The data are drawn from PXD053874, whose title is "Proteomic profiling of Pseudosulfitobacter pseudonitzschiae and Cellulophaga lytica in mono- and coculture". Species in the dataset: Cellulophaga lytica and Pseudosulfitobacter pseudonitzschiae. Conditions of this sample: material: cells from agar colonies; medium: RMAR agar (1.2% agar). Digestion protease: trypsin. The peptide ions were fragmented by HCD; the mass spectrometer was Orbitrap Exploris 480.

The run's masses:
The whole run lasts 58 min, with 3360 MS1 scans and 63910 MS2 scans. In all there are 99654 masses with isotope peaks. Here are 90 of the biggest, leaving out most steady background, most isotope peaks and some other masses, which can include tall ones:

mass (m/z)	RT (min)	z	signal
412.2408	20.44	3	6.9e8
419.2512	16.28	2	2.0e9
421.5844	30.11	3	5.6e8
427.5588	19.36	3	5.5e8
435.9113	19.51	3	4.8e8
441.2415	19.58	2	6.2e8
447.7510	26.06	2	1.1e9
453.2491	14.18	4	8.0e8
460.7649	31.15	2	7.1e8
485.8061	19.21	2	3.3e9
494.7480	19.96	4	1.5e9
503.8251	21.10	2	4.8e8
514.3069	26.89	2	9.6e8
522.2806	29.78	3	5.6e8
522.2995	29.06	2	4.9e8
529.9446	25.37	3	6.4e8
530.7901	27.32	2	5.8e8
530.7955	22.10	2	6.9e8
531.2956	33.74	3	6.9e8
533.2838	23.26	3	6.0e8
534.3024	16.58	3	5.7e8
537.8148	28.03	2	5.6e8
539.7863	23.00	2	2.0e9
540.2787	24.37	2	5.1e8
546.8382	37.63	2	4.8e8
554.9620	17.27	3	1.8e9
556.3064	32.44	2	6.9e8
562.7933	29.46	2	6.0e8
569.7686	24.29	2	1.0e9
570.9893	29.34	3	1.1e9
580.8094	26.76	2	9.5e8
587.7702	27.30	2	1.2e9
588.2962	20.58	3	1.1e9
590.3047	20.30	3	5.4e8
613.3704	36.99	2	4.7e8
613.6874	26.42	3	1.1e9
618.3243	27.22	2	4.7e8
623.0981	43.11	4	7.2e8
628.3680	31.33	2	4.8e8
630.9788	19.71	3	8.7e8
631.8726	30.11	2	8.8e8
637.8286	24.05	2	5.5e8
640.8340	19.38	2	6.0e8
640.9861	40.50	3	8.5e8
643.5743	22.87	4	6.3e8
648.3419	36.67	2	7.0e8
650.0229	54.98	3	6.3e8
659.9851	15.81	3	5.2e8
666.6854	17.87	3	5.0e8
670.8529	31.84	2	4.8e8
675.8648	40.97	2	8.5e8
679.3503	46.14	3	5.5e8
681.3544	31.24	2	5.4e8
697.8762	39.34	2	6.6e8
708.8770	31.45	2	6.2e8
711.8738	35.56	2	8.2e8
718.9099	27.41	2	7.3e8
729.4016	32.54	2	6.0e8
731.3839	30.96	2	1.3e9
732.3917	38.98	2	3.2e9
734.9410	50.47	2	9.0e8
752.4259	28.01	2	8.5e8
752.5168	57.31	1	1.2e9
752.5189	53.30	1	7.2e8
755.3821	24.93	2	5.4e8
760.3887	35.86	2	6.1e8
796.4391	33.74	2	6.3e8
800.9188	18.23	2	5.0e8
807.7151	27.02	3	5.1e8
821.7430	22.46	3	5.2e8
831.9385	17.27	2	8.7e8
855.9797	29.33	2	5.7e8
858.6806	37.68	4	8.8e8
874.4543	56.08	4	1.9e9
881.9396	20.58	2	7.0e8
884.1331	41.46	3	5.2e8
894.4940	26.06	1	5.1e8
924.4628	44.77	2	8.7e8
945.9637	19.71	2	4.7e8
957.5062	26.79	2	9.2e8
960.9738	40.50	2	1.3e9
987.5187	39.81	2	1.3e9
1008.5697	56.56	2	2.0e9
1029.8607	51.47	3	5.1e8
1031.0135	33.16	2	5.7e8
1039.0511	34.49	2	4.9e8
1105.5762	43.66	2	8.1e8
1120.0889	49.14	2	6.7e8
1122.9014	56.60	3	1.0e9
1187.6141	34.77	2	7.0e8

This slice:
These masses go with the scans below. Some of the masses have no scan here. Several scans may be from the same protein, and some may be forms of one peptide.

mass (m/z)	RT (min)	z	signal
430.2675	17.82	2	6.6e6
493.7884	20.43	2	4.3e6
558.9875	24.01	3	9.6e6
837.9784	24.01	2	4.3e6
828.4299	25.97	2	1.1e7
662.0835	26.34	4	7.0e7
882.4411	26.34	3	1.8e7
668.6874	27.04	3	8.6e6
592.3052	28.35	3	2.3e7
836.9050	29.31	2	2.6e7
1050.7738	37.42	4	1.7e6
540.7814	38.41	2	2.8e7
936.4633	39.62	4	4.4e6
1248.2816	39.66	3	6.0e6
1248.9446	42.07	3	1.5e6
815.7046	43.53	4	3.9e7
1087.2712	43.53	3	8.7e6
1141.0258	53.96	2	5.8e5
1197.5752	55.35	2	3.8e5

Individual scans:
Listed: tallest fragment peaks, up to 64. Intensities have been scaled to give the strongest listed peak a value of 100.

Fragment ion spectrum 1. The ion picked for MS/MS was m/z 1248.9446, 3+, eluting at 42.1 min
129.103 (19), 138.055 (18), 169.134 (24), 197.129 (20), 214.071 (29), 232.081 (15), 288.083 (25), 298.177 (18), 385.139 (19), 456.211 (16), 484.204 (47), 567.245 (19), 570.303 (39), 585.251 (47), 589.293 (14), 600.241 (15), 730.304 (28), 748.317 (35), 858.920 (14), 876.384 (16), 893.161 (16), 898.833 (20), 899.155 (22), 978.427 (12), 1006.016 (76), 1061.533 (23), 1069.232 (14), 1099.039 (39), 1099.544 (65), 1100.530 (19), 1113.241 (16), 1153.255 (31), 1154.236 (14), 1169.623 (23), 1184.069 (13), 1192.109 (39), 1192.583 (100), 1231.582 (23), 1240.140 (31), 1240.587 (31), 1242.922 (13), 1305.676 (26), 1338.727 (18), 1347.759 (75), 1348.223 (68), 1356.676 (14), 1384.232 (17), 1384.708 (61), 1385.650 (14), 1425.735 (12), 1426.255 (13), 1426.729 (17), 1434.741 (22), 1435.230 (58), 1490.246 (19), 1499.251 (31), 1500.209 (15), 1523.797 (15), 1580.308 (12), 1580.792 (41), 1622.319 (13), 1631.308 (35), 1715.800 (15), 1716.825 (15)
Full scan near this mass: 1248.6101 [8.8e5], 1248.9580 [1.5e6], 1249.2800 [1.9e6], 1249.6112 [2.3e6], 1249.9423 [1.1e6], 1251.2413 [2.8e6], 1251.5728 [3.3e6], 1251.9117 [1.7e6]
ID: N[+0.9840]GDPVTYQTGTIIWGEPGTNSQHAFFQLIHQGTK isolated at M+1 (0.90)
Source protein: Glucose-6-phosphate isomerase (pgi, F0REV5)
Peak assignments:
y18 2+: 1006.02
y20 2+ iso1: 1099.54
y26 2+ iso1: 1435.23
b5: 484.20
b6: 585.25
y5: 570.30
y20 2+: 1099.04
b7: 748.32
b7-H2O: 730.30
b3: 288.08
y19-H2O 2+: 1061.53
y26 2+: 1434.74
y1-H2O: 129.10
y27-NH3 2+: 1490.25
b4: 385.14
b6-H2O: 567.25
int PVT: 298.18
a5: 456.21
b8: 876.38
b16-H2O: 1715.80
prec-NH3 3+: 1242.92
y29-NH3 2+: 1622.32
y28 2+: 1580.31
y26-H2O 2+: 1425.74

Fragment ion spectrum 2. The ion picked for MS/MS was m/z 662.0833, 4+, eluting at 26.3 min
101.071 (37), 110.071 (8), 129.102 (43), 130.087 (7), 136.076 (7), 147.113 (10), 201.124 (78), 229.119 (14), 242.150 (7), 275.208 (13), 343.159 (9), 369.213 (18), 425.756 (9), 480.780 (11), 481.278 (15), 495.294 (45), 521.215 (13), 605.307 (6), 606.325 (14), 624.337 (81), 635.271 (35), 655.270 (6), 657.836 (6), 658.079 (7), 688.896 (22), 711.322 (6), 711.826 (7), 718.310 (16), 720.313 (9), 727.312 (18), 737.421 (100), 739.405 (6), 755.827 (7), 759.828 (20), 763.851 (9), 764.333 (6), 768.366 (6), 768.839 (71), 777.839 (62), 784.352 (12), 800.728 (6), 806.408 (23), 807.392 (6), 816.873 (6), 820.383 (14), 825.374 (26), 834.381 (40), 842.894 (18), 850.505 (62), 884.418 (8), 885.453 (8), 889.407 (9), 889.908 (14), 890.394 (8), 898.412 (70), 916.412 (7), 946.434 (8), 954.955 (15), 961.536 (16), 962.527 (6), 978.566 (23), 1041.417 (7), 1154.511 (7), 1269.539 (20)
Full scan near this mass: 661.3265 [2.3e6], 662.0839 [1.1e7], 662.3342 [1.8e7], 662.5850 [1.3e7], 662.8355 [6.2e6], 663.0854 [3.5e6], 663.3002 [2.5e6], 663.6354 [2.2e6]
ID: DINSDKNETHDPSTLQILEGYKK (0.99)
Source protein: Glucose-6-phosphate isomerase (pgi, F0REV5)
Peak assignments:
y6: 737.42
y5: 624.34
a2: 201.12
b14-H2O 2+: 768.84
b16 2+: 898.41
y7: 850.51
b14 2+: 777.84
y4: 495.29
y1-H2O: 129.10
b15 2+: 834.38
imm Q: 101.07
b11 2+: 635.27
b15-H2O 2+: 825.37
y21 3+: 806.41
y8: 978.57
y12 2+: 688.90
b11: 1269.54
y6 2+: 369.21
b13 2+: 727.31
b13-H2O 2+: 718.31
y8-NH3: 961.54
b17 2+: 954.96
b2: 229.12
y5-H2O: 606.33
b16-H2O 2+ iso1: 889.91
y2: 275.21
y8-H2O 2+: 480.78
y1: 147.11
b16-H2O 2+: 889.41
b3: 343.16
y7 2+: 425.76
b17-NH3 2+: 946.43
imm H: 110.07
int LQ: 242.15
y1-NH3: 130.09
imm Y: 136.08
b10: 1154.51

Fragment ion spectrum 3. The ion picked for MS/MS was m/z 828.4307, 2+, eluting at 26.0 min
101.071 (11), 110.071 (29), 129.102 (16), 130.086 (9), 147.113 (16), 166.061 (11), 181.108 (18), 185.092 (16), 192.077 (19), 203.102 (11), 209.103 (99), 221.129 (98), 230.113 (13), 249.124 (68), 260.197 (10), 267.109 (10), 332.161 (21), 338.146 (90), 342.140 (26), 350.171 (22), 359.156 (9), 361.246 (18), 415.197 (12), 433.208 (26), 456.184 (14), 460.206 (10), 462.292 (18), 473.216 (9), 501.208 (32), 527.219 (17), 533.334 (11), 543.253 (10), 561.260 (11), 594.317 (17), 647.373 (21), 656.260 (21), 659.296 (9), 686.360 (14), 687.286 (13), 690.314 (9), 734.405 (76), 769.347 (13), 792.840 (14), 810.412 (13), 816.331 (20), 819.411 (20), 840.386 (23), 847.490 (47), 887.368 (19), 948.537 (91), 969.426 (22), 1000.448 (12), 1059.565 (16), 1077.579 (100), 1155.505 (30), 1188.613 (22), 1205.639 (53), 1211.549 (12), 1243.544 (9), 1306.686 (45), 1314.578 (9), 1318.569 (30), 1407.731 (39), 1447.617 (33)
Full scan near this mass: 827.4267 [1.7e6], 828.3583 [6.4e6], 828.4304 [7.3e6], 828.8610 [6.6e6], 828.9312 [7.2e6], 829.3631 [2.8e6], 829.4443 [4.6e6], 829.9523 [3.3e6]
ID: TFTTQETLSNATTIK (0.99)
Source protein: Glucose-6-phosphate isomerase (pgi, F0REV5)
Peak assignments:
y10: 1077.58
a2: 221.13
y9: 948.54
y7: 734.41
b2: 249.12
y11: 1205.64
y8: 847.49
y12: 1306.69
y13: 1407.73
b4-H2O: 433.21
b3: 350.17
y11-NH3: 1188.61
y6: 647.37
b3-H2O: 332.16
y4: 462.29
y3: 361.25
y11-H2O 2+: 594.32
y1: 147.11
y10-H2O: 1059.57
y1-H2O: 129.10
int TT-H2O: 185.09
int TQ: 230.11
y5: 533.33
imm Q: 101.07
int TT: 203.10
y2: 260.20
int TTQE: 460.21
int TQE: 359.16
b6-H2O: 690.31
y1-NH3: 130.09
Likely interfering peptide: AHEYWEAIEANHEG (2+), giving b2 209.10, b3 338.15, y3 342.14, y4 456.18, b4 501.21, y5 527.22, y6 656.26, b5 687.29, y7 769.35, b6 816.33, y8 840.39, b7 887.37, y9 969.43, b8 1000.45, y10 1155.51, b11 1314.58, y11 1318.57, y12 1447.62

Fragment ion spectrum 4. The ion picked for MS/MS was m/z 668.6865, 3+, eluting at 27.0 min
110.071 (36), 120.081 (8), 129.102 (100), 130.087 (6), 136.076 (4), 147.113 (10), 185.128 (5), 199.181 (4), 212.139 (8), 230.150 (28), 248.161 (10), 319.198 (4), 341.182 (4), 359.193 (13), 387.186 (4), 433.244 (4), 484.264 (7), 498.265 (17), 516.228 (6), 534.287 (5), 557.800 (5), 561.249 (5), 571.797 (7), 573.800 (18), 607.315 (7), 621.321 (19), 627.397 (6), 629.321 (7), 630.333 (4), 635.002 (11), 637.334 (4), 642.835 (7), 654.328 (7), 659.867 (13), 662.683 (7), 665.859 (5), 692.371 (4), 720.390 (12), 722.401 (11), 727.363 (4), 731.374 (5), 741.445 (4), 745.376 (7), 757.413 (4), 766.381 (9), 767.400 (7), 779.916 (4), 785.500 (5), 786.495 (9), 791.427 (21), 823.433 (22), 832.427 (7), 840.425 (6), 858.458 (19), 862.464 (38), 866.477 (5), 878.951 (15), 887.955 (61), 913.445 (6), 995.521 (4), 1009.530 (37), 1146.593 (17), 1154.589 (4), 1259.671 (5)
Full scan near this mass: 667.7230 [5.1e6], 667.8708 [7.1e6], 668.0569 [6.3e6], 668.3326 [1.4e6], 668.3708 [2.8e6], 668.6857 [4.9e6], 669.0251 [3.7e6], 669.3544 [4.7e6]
ID: TKESDIALHFAAVSTNATK (0.99)
Source protein: Glucose-6-phosphate isomerase (pgi, F0REV5)
Peak assignments:
y1-H2O: 129.10
y17 2+: 887.96
y9: 862.46
y10: 1009.53
imm H: 110.07
b2: 230.15
y16 2+: 823.43
y8: 791.43
y6: 621.32
b8: 858.46
y11 2+: 573.80
y11: 1146.59
b9 2+: 498.27
b17 2+: 878.95
b3: 359.19
y7: 720.39
y18 3+: 635.00
y14 2+: 722.40
y1: 147.11
y2: 248.16
b2-H2O: 212.14
imm F: 120.08
b11 2+: 607.32
prec-H2O 3+: 662.68
b12 2+: 642.84
b7: 745.38
b10 2+: 571.80
y1-NH3: 130.09
y5: 534.29
b5: 561.25
y13 2+: 665.86
y12: 1259.67
int IA: 185.13
b9: 995.52
y3: 319.20
b7-H2O: 727.36
int SDIA: 387.19
y15 2+: 779.92
b3-H2O: 341.18
y4: 433.24
b13 2+: 692.37

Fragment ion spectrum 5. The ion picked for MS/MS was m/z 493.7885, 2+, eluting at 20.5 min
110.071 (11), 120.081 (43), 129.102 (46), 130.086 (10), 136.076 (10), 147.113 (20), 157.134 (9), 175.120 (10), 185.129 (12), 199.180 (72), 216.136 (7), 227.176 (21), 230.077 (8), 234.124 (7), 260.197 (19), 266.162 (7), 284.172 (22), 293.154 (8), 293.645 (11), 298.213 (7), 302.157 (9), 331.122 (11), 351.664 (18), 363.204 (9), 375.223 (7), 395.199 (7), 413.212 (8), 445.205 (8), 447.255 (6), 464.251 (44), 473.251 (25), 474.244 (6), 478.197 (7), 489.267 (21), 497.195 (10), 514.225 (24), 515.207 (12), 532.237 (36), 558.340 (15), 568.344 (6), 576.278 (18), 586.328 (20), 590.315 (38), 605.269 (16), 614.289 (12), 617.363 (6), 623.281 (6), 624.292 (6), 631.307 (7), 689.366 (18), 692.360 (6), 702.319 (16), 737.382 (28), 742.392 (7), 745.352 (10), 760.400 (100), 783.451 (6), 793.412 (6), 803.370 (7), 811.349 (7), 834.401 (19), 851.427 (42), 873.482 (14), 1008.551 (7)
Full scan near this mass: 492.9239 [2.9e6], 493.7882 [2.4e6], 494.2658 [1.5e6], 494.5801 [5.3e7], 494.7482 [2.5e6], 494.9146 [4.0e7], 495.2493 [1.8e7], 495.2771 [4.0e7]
ID: LIALYEHK (0.99)
Source protein: Glucose-6-phosphate isomerase (pgi, F0REV5)
Peak assignments:
y6: 760.40
a2: 199.18
y1-H2O: 129.10
y2: 284.17
b2: 227.18
y1: 147.11
y5: 689.37
y4: 576.28
y7: 873.48
imm H: 110.07
imm Y: 136.08
y1-NH3: 130.09
y3: 413.21
y6-H2O: 742.39
y2-H2O: 266.16
b3: 298.21
Likely interfering peptide: SKDNSVNFTNDLK (3+), giving b2 216.14, y2 260.20, y3 375.22, b4 445.21, y4 489.27, b5 532.24, y5 590.32, b6 631.31, y6 737.38, b7 745.35, y7 851.43

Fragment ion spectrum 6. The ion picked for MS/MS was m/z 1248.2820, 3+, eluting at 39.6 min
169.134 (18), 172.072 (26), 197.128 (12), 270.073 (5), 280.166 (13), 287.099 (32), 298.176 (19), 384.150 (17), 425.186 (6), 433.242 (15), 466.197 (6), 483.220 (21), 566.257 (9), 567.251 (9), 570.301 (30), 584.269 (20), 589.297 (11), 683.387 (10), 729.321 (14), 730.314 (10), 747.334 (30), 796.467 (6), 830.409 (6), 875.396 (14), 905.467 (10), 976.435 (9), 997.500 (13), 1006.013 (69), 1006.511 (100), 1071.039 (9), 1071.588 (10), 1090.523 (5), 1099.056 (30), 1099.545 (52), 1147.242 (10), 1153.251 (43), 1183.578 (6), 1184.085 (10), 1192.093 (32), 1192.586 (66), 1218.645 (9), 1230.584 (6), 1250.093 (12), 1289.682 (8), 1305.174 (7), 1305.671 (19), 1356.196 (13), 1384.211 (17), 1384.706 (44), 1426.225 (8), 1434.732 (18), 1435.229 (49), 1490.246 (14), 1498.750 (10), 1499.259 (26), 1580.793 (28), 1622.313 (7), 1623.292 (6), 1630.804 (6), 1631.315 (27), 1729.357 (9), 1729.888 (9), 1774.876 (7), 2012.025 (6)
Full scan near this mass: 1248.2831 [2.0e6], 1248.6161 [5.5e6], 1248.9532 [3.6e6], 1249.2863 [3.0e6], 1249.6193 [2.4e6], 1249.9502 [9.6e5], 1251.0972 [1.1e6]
ID: NGDPVTYQTGTIIWGEPGTNSQHAFFQLIHQGTK (0.99)
Source protein: Glucose-6-phosphate isomerase (pgi, F0REV5)
Peak assignments:
y18 2+ iso1: 1006.51
y18 2+: 1006.01
y21 2+ iso1: 1192.59
y26 2+ iso1: 1435.23
y25 2+ iso1: 1384.71
y21 2+: 1192.09
b3: 287.10
y5: 570.30
b7: 747.33
y20 2+: 1099.06
y27 2+ iso1: 1499.26
b2: 172.07
b5: 483.22
b6: 584.27
int PVT: 298.18
y23 2+ iso1: 1305.67
y26 2+: 1434.73
int PV-CO: 169.13
y25 2+: 1384.21
b4: 384.15
y4: 433.24
b8: 875.40
b7-H2O: 729.32
y27-NH3 2+: 1490.25
y18-NH3 2+: 997.50
int PVT-H2O: 280.17
int PV: 197.13
int PVTYQ: 589.30
y6: 683.39
y9: 1071.59
b7-NH3: 730.31
y21-NH3 2+ iso1: 1184.09
y27 2+: 1498.75
y10: 1218.65
b6-H2O: 566.26
b6-NH3: 567.25
b9: 976.44
y11: 1289.68
y26-NH3 2+: 1426.23
y23 2+: 1305.17
y29-NH3 2+: 1622.31
b12-NH3: 1230.58
b5-NH3: 466.20
y7: 796.47
y21-NH3 2+: 1183.58
y29 2+: 1630.80
y20-NH3 2+: 1090.52
b3-NH3: 270.07

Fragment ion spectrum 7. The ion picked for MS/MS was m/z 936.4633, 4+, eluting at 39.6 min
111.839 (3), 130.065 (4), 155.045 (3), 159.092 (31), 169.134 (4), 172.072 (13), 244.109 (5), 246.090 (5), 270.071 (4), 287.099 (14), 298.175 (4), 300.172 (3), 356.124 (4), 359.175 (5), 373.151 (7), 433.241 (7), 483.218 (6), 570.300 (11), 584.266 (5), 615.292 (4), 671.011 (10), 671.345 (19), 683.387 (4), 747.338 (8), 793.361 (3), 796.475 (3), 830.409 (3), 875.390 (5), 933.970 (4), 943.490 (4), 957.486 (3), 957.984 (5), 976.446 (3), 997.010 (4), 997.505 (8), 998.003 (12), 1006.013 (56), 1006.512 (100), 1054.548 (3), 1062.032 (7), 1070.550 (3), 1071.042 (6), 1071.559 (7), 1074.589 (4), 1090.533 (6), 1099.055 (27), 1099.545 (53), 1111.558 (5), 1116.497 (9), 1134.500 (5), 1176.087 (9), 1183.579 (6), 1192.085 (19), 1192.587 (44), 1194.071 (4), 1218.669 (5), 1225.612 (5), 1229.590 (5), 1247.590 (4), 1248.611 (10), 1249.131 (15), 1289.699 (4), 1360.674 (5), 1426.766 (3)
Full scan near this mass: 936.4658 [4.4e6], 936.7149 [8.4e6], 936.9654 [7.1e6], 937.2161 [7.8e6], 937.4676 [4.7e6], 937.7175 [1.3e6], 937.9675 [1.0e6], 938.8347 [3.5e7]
The same neutral mass as scan 6, at another charge and at about the same time. The peaks in common include that scan's y5, y6, y7, y10, y11, y18 2+, y20 2+ and y21 2+.
ID: NGDPVTYQTGTIIWGEPGTNSQHAFFQLIHQGTK (0.99)
Source protein: Glucose-6-phosphate isomerase (pgi, F0REV5)
Peak assignments:
y18 2+ iso1: 1006.51
y18 2+: 1006.01
y21 2+ iso1: 1192.59
imm W: 159.09
y20 2+: 1099.06
y21 2+: 1192.09
y18 3+ iso1: 671.35
b3: 287.10
b2: 172.07
y18-NH3 2+ iso1: 998.00
y5: 570.30
y18 3+: 671.01
y22 2+: 1248.61
b11-H2O: 1116.50
b7: 747.34
y18-NH3 2+: 997.51
int WGE: 373.15
y4: 433.24
y19-NH3 2+: 1062.03
b5: 483.22
y21-NH3 2+: 1183.58
y20-NH3 2+: 1090.53
y19 2+ iso1: 1071.04
y17 2+ iso1: 957.98
b12-H2O: 1229.59
b11: 1134.50
b8: 875.39
y10: 1218.67
int WG: 244.11
b13: 1360.67
b6: 584.27
b12: 1247.59
y6: 683.39
b3-NH3: 270.07
y18-H2O 2+: 997.01
int PVT: 298.18
y11: 1289.70
y19 2+: 1070.55
y7: 796.48
y17 2+: 957.49
y12: 1426.77
b2-NH3: 155.05
int IW: 300.17
b9: 976.45

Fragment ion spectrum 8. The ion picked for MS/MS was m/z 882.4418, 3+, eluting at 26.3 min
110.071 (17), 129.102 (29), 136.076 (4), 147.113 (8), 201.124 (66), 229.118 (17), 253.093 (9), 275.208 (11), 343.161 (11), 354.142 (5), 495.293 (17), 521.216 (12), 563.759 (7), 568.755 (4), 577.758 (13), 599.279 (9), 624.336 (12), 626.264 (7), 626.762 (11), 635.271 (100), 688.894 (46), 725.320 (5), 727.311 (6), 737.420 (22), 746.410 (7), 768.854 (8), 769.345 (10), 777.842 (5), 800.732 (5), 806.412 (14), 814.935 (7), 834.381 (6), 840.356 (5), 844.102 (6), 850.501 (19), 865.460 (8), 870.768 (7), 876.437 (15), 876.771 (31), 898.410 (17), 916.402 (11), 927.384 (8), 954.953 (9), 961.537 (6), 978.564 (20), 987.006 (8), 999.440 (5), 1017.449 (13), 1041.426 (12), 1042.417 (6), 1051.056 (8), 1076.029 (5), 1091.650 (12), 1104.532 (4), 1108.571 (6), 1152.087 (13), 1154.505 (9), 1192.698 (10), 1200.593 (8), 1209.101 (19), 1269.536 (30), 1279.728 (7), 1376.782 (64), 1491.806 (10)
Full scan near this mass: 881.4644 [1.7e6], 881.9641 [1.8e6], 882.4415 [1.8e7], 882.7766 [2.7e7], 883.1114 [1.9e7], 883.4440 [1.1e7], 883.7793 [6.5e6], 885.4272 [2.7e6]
Same neutral mass as scan 2, at another charge and at about the same time. Recurring here: scan 2's y1, y2, y4, y5, y6, y7, y8 and y12 2+.
ID: DINSDKNETHDPSTLQILEGYKK (0.99)
Source protein: Glucose-6-phosphate isomerase (pgi, F0REV5)
Peak assignments:
b11 2+: 635.27
a2: 201.12
y12: 1376.78
y12 2+: 688.89
prec-NH3 3+: 876.77
b11: 1269.54
y1-H2O: 129.10
y6: 737.42
y8: 978.56
y7: 850.50
y21 2+: 1209.10
b16 2+: 898.41
b2: 229.12
imm H: 110.07
y4: 495.29
prec-H2O 3+: 876.44
b10 2+: 577.76
y20 2+: 1152.09
b9: 1017.45
y5: 624.34
y9: 1091.65
b11-NH3 2+: 626.76
b8: 916.40
y2: 275.21
b3: 343.16
y10: 1192.70
y13: 1491.81
b7-H2O: 769.35
b17 2+: 954.95
b10: 1154.51
int HD: 253.09
y1: 147.11
y18 2+: 1051.06
y15 2+: 865.46
y17 2+: 987.01
y21-NH3 2+: 1200.59
y13 2+: 746.41
b11-H2O 2+: 626.26
y11: 1279.73
y14 2+: 814.94
b13 2+: 727.31
y22 3+: 844.10
b15 2+: 834.38
y19 2+: 1108.57
y8-NH3: 961.54
int THD: 354.14
b9-H2O: 999.44
b14 2+: 777.84
b20 2+: 1104.53
b10-H2O 2+: 568.76
imm Y: 136.08

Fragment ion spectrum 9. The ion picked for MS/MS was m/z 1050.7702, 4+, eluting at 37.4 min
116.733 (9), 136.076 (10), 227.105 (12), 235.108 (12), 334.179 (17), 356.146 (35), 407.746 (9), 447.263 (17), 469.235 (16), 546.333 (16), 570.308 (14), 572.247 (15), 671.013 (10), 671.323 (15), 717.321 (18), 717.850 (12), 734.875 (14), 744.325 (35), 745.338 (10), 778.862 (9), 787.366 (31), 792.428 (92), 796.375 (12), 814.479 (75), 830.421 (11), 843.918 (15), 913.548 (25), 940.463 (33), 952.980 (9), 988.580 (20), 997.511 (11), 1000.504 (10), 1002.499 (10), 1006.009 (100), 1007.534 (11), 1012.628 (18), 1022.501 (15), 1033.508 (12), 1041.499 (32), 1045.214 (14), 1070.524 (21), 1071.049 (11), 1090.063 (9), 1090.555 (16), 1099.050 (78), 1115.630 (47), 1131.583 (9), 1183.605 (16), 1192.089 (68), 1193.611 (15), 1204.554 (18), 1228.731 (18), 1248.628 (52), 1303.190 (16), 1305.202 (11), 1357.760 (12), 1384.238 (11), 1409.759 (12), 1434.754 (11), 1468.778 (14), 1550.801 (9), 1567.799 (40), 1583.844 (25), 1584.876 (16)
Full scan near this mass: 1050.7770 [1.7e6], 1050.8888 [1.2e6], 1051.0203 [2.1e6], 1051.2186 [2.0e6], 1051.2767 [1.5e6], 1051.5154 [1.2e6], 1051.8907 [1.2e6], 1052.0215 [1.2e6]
Compared with scan 6, the neutral mass is about 457.23 Da heavier. Recurring here: that scan's y5, y18 2+, y20 2+ and y21 2+. Moved by the same mass: that scan's b3 to 744.33 (b7 here), b5 to 940.46 (b9 here), b6 to 1041.50 (b10 here), b7 to 1204.55 (b11 here).
ID: SVDRNGDPVTYQTGTIIWGEPGTNSQHAFFQLIHQGTK (0.90)
Source protein: Glucose-6-phosphate isomerase (pgi, F0REV5)
Peak assignments:
y18 2+: 1006.01
y20 2+: 1099.05
y21 2+: 1192.09
y22 2+: 1248.63
b7: 744.33
b9: 940.46
b10: 1041.50
b15-H2O 2+: 787.37
y19 2+: 1070.52
b11: 1204.55
b16-H2O 2+: 843.92
b19-NH3 2+: 1022.50
y5: 570.31
b15 2+: 796.38
y12-NH3: 1409.76
int EP: 227.11
y18-NH3 2+: 997.51
y18 3+: 671.01
imm Y: 136.08
b18 2+: 1002.50

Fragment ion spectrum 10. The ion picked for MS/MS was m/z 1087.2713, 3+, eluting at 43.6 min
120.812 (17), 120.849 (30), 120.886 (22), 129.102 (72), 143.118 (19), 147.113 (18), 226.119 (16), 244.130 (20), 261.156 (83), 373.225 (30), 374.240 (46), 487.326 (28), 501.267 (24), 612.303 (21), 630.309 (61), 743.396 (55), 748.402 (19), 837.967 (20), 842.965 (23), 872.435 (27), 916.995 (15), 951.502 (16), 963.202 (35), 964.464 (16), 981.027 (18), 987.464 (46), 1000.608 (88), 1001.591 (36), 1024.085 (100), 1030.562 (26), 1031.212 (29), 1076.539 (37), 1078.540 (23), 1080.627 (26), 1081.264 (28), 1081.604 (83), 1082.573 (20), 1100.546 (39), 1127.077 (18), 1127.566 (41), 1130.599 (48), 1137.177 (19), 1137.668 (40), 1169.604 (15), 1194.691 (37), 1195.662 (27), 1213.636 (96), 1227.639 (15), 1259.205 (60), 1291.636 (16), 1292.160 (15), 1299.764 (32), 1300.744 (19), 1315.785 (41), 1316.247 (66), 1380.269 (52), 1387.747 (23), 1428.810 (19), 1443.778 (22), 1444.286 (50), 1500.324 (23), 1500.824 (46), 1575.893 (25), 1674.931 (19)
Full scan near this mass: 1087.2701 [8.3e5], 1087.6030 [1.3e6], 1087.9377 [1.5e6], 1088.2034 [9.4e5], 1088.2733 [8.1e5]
ID: GLSDKEIEDLLPFKVFEGNKPTTTLLINK (0.99)
Source protein: Glucose-6-phosphate isomerase (pgi, F0REV5)
Peak assignments:
y18 2+: 1024.09
b11: 1213.64
y9: 1000.61
prec-NH3 3+: 1081.60
y2: 261.16
y1-H2O: 129.10
b6: 630.31
y22 2+: 1259.21
b7: 743.40
y24 2+: 1380.27
b26 2+ iso1: 1444.29
b20 2+: 1130.60
y3: 374.24
b27 2+ iso1: 1500.82
b9: 987.46
b10: 1100.55
y21 2+: 1194.69
y12: 1299.76
int PFK: 373.23
prec-H2O 3+: 1081.26
y4: 487.33
b8: 872.44
y27 3+: 1030.56
y19 2+: 1080.63
y14: 1575.89
b5: 501.27
b15 2+: 842.97
b27 2+: 1500.32
b26 2+: 1443.78
b6-H2O: 612.30
y15 2+: 837.97
y2-NH3: 244.13
int PFKVFE: 748.40
y13: 1428.81
y15: 1674.93
a2: 143.12
y20 2+: 1137.18
b17 2+: 981.03
y1: 147.11

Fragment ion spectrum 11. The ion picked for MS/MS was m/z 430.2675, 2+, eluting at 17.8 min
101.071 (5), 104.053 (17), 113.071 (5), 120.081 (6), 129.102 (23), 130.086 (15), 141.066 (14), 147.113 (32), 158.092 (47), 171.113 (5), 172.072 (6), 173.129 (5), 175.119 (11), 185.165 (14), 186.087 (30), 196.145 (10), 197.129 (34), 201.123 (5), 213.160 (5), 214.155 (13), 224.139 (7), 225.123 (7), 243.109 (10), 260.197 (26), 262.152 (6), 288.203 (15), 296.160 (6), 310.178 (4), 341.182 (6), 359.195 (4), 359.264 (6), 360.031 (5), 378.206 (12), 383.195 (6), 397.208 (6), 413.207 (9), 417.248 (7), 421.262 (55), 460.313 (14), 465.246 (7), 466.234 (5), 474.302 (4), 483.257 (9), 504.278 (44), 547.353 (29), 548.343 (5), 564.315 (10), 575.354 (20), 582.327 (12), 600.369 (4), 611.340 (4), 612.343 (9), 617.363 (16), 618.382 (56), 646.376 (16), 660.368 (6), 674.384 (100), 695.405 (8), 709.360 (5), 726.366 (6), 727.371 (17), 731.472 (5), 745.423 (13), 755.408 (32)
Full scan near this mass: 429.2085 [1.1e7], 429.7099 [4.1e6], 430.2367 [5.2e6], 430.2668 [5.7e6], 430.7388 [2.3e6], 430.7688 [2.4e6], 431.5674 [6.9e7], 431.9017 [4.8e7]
ID: QLASTVLK (0.99)
Source protein: Glucose-6-phosphate isomerase (pgi, F0REV5)
Peak assignments:
y6: 618.38
prec-H2O 2+: 421.26
y1: 147.11
y2: 260.20
y1-H2O: 129.10
y1-NH3: 130.09
y4: 460.31
a2: 214.16
b6-H2O: 582.33
b5-H2O: 483.26
b7-H2O: 695.41
b2-NH3: 225.12
b2-H2O: 224.14
y3: 359.26
b4-NH3: 383.20
b3-NH3: 296.16
y7: 731.47
a1: 101.07
int ASTV: 359.20
y6-H2O: 600.37

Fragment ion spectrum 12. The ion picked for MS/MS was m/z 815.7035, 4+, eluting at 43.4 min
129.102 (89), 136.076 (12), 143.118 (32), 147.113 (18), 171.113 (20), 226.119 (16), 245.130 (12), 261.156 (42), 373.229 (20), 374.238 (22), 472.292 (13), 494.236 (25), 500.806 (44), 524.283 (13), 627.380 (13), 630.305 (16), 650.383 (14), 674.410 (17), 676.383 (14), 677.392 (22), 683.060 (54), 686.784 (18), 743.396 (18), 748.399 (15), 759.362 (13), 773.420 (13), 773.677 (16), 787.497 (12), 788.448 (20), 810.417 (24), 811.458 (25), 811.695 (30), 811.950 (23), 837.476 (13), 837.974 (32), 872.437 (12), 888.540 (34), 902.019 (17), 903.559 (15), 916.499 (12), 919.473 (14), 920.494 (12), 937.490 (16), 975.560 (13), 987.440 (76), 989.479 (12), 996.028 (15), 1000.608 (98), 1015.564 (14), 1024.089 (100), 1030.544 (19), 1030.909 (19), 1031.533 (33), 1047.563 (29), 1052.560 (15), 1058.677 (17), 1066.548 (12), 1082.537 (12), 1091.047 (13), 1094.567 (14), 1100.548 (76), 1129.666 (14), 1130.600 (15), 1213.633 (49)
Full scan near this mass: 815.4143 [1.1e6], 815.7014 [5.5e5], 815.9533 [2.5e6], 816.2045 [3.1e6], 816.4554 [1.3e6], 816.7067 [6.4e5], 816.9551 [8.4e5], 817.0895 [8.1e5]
Same neutral mass as scan 10, at another charge and at about the same time. Shared peaks include that scan's b11, b20 2+, y1, y2, y3, y9, y15 2+ and y18 2+.
ID: GLSDKEIEDLLPFKVFEGNKPTTTLLINK (0.99)
Source protein: Glucose-6-phosphate isomerase (pgi, F0REV5)
Peak assignments:
y18 2+: 1024.09
y9: 1000.61
y1-H2O: 129.10
b10: 1100.55
y18 3+: 683.06
b11: 1213.63
y9 2+: 500.81
y2: 261.16
y15 2+: 837.97
a2: 143.12
prec-NH3 4+: 811.46
b9 2+: 494.24
y3: 374.24
y14 2+: 788.45
b2: 171.11
b7: 743.40
y1: 147.11
y16 2+: 902.02
b6: 630.31
int PFKVFE: 748.40
b20 2+: 1130.60
y8: 903.56
y12 2+: 650.38
y18-NH3 2+: 1015.56
y17 2+: 975.56
int PFKV: 472.29
int PF: 245.13
b8: 872.44
b19 2+: 1066.55
b16 2+: 916.50
b10-H2O: 1082.54

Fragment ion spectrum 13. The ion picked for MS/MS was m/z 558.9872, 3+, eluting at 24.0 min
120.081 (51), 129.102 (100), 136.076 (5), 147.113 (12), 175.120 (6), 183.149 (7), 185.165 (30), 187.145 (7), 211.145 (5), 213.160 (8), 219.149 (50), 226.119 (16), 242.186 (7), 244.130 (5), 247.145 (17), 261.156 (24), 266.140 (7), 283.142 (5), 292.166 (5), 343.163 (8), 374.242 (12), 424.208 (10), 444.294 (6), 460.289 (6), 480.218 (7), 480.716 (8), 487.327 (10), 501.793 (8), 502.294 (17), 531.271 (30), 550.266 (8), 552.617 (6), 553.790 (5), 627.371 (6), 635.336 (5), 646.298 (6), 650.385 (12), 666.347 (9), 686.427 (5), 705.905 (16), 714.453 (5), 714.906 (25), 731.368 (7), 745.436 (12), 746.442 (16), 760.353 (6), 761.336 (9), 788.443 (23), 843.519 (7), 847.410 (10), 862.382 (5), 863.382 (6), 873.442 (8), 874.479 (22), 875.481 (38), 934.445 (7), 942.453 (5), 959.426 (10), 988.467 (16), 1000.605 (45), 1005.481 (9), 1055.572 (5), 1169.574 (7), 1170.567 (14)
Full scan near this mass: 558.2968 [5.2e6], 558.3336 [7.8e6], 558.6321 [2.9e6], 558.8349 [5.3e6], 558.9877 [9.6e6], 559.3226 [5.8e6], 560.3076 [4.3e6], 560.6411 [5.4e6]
Relative to scan 12, this peptide measures about 1584.85 Da lighter. Recurring here: that scan's y1, y2, y3, y9, y12 2+ and y14 2+.
ID: VFEGNKPTTTLLINK (0.99)
Source protein: Glucose-6-phosphate isomerase (pgi, F0REV5)
Peak assignments:
y1-H2O: 129.10
imm F: 120.08
a2: 219.15
y9: 1000.61
y13 2+: 714.91
y2: 261.16
y14 2+: 788.44
b2: 247.15
y13-H2O 2+: 705.91
y12 2+: 650.39
y1: 147.11
y3: 374.24
y4: 487.33
b8: 873.44
int PTTTLL: 627.37
y2-NH3: 244.13
Likely interfering peptide: VIYKPLPTDDPMQR (3+), giving y1 175.12, b2 213.16, y4 531.27, y5 646.30, b6 714.45, y8 959.43

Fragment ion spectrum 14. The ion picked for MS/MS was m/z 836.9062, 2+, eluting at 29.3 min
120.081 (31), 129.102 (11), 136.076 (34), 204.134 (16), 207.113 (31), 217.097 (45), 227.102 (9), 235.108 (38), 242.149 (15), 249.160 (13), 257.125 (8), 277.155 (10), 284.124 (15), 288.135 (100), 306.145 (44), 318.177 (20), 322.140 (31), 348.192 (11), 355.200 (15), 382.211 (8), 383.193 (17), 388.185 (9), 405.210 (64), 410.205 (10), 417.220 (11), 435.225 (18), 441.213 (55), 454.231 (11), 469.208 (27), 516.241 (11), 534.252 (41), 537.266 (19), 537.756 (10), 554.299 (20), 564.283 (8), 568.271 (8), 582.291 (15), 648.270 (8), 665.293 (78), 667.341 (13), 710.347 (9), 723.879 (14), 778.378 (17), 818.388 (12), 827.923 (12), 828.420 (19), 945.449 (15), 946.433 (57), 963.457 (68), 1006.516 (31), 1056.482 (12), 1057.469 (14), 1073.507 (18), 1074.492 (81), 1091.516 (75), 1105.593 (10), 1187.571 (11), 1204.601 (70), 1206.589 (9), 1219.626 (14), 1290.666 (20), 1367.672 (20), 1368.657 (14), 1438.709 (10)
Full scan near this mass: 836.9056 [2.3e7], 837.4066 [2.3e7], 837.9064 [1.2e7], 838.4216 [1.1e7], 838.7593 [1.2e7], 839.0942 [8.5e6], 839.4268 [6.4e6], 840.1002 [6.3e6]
ID: FSAYLQQGIMESNGK (0.99)
Source protein: Glucose-6-phosphate isomerase (pgi, F0REV5)
Peak assignments:
b3-H2O: 288.14
y10-NH3: 1074.49
y6: 665.29
y10: 1091.52
y11: 1204.60
y9: 963.46
y4: 405.21
y9-NH3: 946.43
a4: 441.21
b2-H2O: 217.10
b3: 306.15
y5: 534.25
b2: 235.11
imm Y: 136.08
a2: 207.11
imm F: 120.08
int SAY: 322.14
b4: 469.21
a5: 554.30
y3: 318.18
y12: 1367.67
int SAYL: 435.23
y10-H2O: 1073.51
y7: 778.38
y2: 204.13
y9-H2O: 945.45
b5: 582.29
int LQ: 242.15
int YL-CO: 249.16
y11-NH3: 1187.57
int AYL: 348.19
y5-H2O: 516.24
y1-H2O: 129.10
int YL: 277.16
y13: 1438.71
b6: 710.35
y4-NH3: 388.19
b5-H2O: 564.28
y6-NH3: 648.27
int QQ: 257.13

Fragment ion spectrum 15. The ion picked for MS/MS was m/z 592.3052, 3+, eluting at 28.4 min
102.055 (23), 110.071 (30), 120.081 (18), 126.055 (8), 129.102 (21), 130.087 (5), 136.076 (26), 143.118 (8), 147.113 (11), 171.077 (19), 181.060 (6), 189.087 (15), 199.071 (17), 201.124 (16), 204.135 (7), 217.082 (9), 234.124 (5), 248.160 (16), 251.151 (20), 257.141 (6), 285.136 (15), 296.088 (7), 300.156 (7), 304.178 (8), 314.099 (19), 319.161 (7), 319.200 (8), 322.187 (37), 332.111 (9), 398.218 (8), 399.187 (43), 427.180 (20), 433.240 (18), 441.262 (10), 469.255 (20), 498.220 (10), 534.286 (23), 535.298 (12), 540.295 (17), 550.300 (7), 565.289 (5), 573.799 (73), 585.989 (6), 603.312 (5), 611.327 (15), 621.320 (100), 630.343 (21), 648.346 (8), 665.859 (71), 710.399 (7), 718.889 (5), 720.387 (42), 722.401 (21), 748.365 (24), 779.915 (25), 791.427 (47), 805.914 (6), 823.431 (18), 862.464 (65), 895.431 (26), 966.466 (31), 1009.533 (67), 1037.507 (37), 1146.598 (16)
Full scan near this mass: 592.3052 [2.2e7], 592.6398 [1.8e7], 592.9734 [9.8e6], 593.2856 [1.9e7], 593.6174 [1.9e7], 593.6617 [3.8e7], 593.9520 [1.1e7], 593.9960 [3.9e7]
Relative to scan 4, the neutral mass is about 229.14 Da lighter. Shared peaks include that scan's y9, y10, y11, y11 2+, y13 2+, y14 2+, y15 2+ and y16 2+. Shifted by that mass: that scan's b5 to 332.11 (b3 here).
ID: ESDIALHFAAVSTNATK (0.99)
Source protein: Glucose-6-phosphate isomerase (pgi, F0REV5)
Peak assignments:
y6: 621.32
y11 2+: 573.80
y13 2+: 665.86
y10: 1009.53
y9: 862.46
y8: 791.43
y7: 720.39
b10-H2O: 1037.51
int ALH: 322.19
b9-H2O: 966.47
imm H: 110.07
b8-H2O: 895.43
y15 2+: 779.92
b7-H2O: 748.37
y5: 534.29
a1: 102.06
y14 2+: 722.40
y12 2+: 630.34
y1-H2O: 129.10
int LH: 251.15
int ALHF: 469.26
b4-H2O: 427.18
b3-H2O: 314.10
imm F: 120.08
y16 2+: 823.43
y4: 433.24
b2-H2O: 199.07
y2: 248.16
y11: 1146.60
a2: 189.09
int HF: 285.14
y1: 147.11
b5-H2O: 498.22
b3: 332.11
b2: 217.08
y3: 319.20
int LHF: 398.22
int DIA: 300.16
int HF-CO: 257.14
y11-NH3 2+: 565.29
y1-NH3: 130.09
y6-H2O: 603.31

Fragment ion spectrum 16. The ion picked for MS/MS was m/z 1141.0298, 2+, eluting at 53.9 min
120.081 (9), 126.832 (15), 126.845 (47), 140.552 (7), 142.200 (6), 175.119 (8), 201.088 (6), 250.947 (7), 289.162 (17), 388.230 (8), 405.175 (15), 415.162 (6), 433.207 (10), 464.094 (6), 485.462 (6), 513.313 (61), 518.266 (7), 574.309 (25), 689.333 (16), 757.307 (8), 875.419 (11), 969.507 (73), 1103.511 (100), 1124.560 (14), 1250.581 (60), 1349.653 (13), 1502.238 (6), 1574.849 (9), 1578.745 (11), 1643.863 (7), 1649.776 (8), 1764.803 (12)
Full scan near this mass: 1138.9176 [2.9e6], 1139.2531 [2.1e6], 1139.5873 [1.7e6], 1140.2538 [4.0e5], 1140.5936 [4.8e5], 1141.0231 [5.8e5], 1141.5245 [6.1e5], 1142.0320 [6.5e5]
ID: AEFGIDANNVFPMWDWVGGR (0.99)
Source protein: Glucose-6-phosphate isomerase (pgi, F0REV5)
Peak assignments:
y9: 1103.51
y10: 1250.58
y5: 574.31
y3: 289.16
y6: 689.33
b4: 405.18
y11: 1349.65
y7: 875.42
int FGID: 433.21
imm F: 120.08
y4: 388.23
y1: 175.12
b5: 518.27
b2: 201.09

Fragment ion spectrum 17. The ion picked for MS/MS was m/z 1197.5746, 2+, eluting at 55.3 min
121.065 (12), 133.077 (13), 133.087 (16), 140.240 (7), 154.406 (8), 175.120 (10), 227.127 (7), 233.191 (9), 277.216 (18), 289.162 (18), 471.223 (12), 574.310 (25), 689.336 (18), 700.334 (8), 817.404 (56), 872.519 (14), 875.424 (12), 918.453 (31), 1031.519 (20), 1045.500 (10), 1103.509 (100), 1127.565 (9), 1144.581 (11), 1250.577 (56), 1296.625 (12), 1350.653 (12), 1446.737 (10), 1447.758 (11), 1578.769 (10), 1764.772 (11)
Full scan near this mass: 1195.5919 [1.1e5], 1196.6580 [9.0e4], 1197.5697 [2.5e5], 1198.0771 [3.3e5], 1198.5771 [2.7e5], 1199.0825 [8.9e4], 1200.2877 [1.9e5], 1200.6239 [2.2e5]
Relative to scan 16, this peptide measures about 113.09 Da heavier. The peaks in common include scan 16's y1, y3, y5, y6, y7, y9 and y10.
ID: IAEFGIDANNVFPMWDWVGGR (0.90)
Source protein: Glucose-6-phosphate isomerase (pgi, F0REV5)
Peak assignments:
y9: 1103.51
y10: 1250.58
b8: 817.40
y5: 574.31
y6: 689.34
y3: 289.16
y7: 875.42
y1: 175.12
b10: 1045.50

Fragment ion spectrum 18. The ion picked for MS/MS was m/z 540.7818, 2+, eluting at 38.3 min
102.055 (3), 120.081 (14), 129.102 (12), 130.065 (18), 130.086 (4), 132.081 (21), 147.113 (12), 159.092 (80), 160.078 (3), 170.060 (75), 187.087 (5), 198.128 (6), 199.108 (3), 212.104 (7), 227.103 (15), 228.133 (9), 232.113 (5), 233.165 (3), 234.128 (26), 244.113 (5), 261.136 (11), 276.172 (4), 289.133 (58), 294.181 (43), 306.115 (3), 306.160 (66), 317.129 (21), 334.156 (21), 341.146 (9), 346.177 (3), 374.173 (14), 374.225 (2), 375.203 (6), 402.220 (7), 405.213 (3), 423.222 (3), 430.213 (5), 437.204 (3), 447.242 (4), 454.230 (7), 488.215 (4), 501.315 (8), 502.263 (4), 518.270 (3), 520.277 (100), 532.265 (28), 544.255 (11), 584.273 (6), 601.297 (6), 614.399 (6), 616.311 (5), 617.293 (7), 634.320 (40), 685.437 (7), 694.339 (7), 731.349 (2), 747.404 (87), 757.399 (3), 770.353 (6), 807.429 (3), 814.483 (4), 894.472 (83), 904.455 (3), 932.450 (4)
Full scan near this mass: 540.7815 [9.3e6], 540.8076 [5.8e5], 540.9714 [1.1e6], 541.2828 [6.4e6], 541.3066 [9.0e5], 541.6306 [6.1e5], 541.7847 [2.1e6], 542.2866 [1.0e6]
ID: WFLNPEFK (0.99)
Source protein: Glucose-6-phosphate isomerase (pgi, F0REV5)
Peak assignments:
y4: 520.28
y6: 747.40
y7: 894.47
imm W: 159.09
a2: 306.16
y2: 294.18
y5: 634.32
prec-NH3 2+: 532.27
b2: 334.16
int PE: 227.10
imm F: 120.08
int PEF: 374.17
y1-H2O: 129.10
y1: 147.11
b4-NH3: 544.26
int NPE: 341.15
int LN: 228.13
y5-NH3: 617.29
int NP: 212.10
int LNPE: 454.23
b6-NH3: 770.35
int FLN: 375.20
y5-H2O: 616.31
b3: 447.24
y2-H2O: 276.17
y1-NH3: 130.09
y4-H2O: 502.26
int NPEF: 488.22
int PE-CO: 199.11
y3: 423.22
y3-H2O: 405.21
imm E: 102.06

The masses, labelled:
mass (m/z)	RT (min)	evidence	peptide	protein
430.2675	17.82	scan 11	QLASTVLK	pgi
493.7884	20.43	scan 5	LIALYEHK	pgi
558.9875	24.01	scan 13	VFEGNKPTTTLLINK	pgi
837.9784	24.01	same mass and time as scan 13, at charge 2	VFEGNKPTTTLLINK	pgi
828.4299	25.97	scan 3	TFTTQETLSNATTIK	pgi
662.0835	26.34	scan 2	DINSDKNETHDPSTLQILEGYKK	pgi
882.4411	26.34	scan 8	DINSDKNETHDPSTLQILEGYKK	pgi
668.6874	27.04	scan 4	TKESDIALHFAAVSTNATK	pgi
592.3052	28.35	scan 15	ESDIALHFAAVSTNATK	pgi
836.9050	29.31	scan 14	FSAYLQQGIMESNGK	pgi
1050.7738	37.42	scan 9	SVDRNGDPVTYQTGTIIWGEPGTNSQHAFFQLIHQGTK	pgi
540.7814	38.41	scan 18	WFLNPEFK	pgi
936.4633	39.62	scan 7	NGDPVTYQTGTIIWGEPGTNSQHAFFQLIHQGTK	pgi
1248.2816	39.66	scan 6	NGDPVTYQTGTIIWGEPGTNSQHAFFQLIHQGTK	pgi
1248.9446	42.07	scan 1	N[+0.9840]GDPVTYQTGTIIWGEPGTNSQHAFFQLIHQGTK isolated at M+1	pgi
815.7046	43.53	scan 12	GLSDKEIEDLLPFKVFEGNKPTTTLLINK	pgi
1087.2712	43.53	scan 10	GLSDKEIEDLLPFKVFEGNKPTTTLLINK	pgi
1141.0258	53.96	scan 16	AEFGIDANNVFPMWDWVGGR	pgi
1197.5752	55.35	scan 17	IAEFGIDANNVFPMWDWVGGR	pgi

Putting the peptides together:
- Scans 1, 2, 3, 4, 5, 6, 7, 8, 9, 10, 11, 12, 13, 14, 15, 16, 17 and 18: 14 peptides of Glucose-6-phosphate isomerase (pgi, F0REV5). These scans cover residues 210-224, 226-273, 348-400, 451-479, 488-495 and 518-548 of its 548 residues.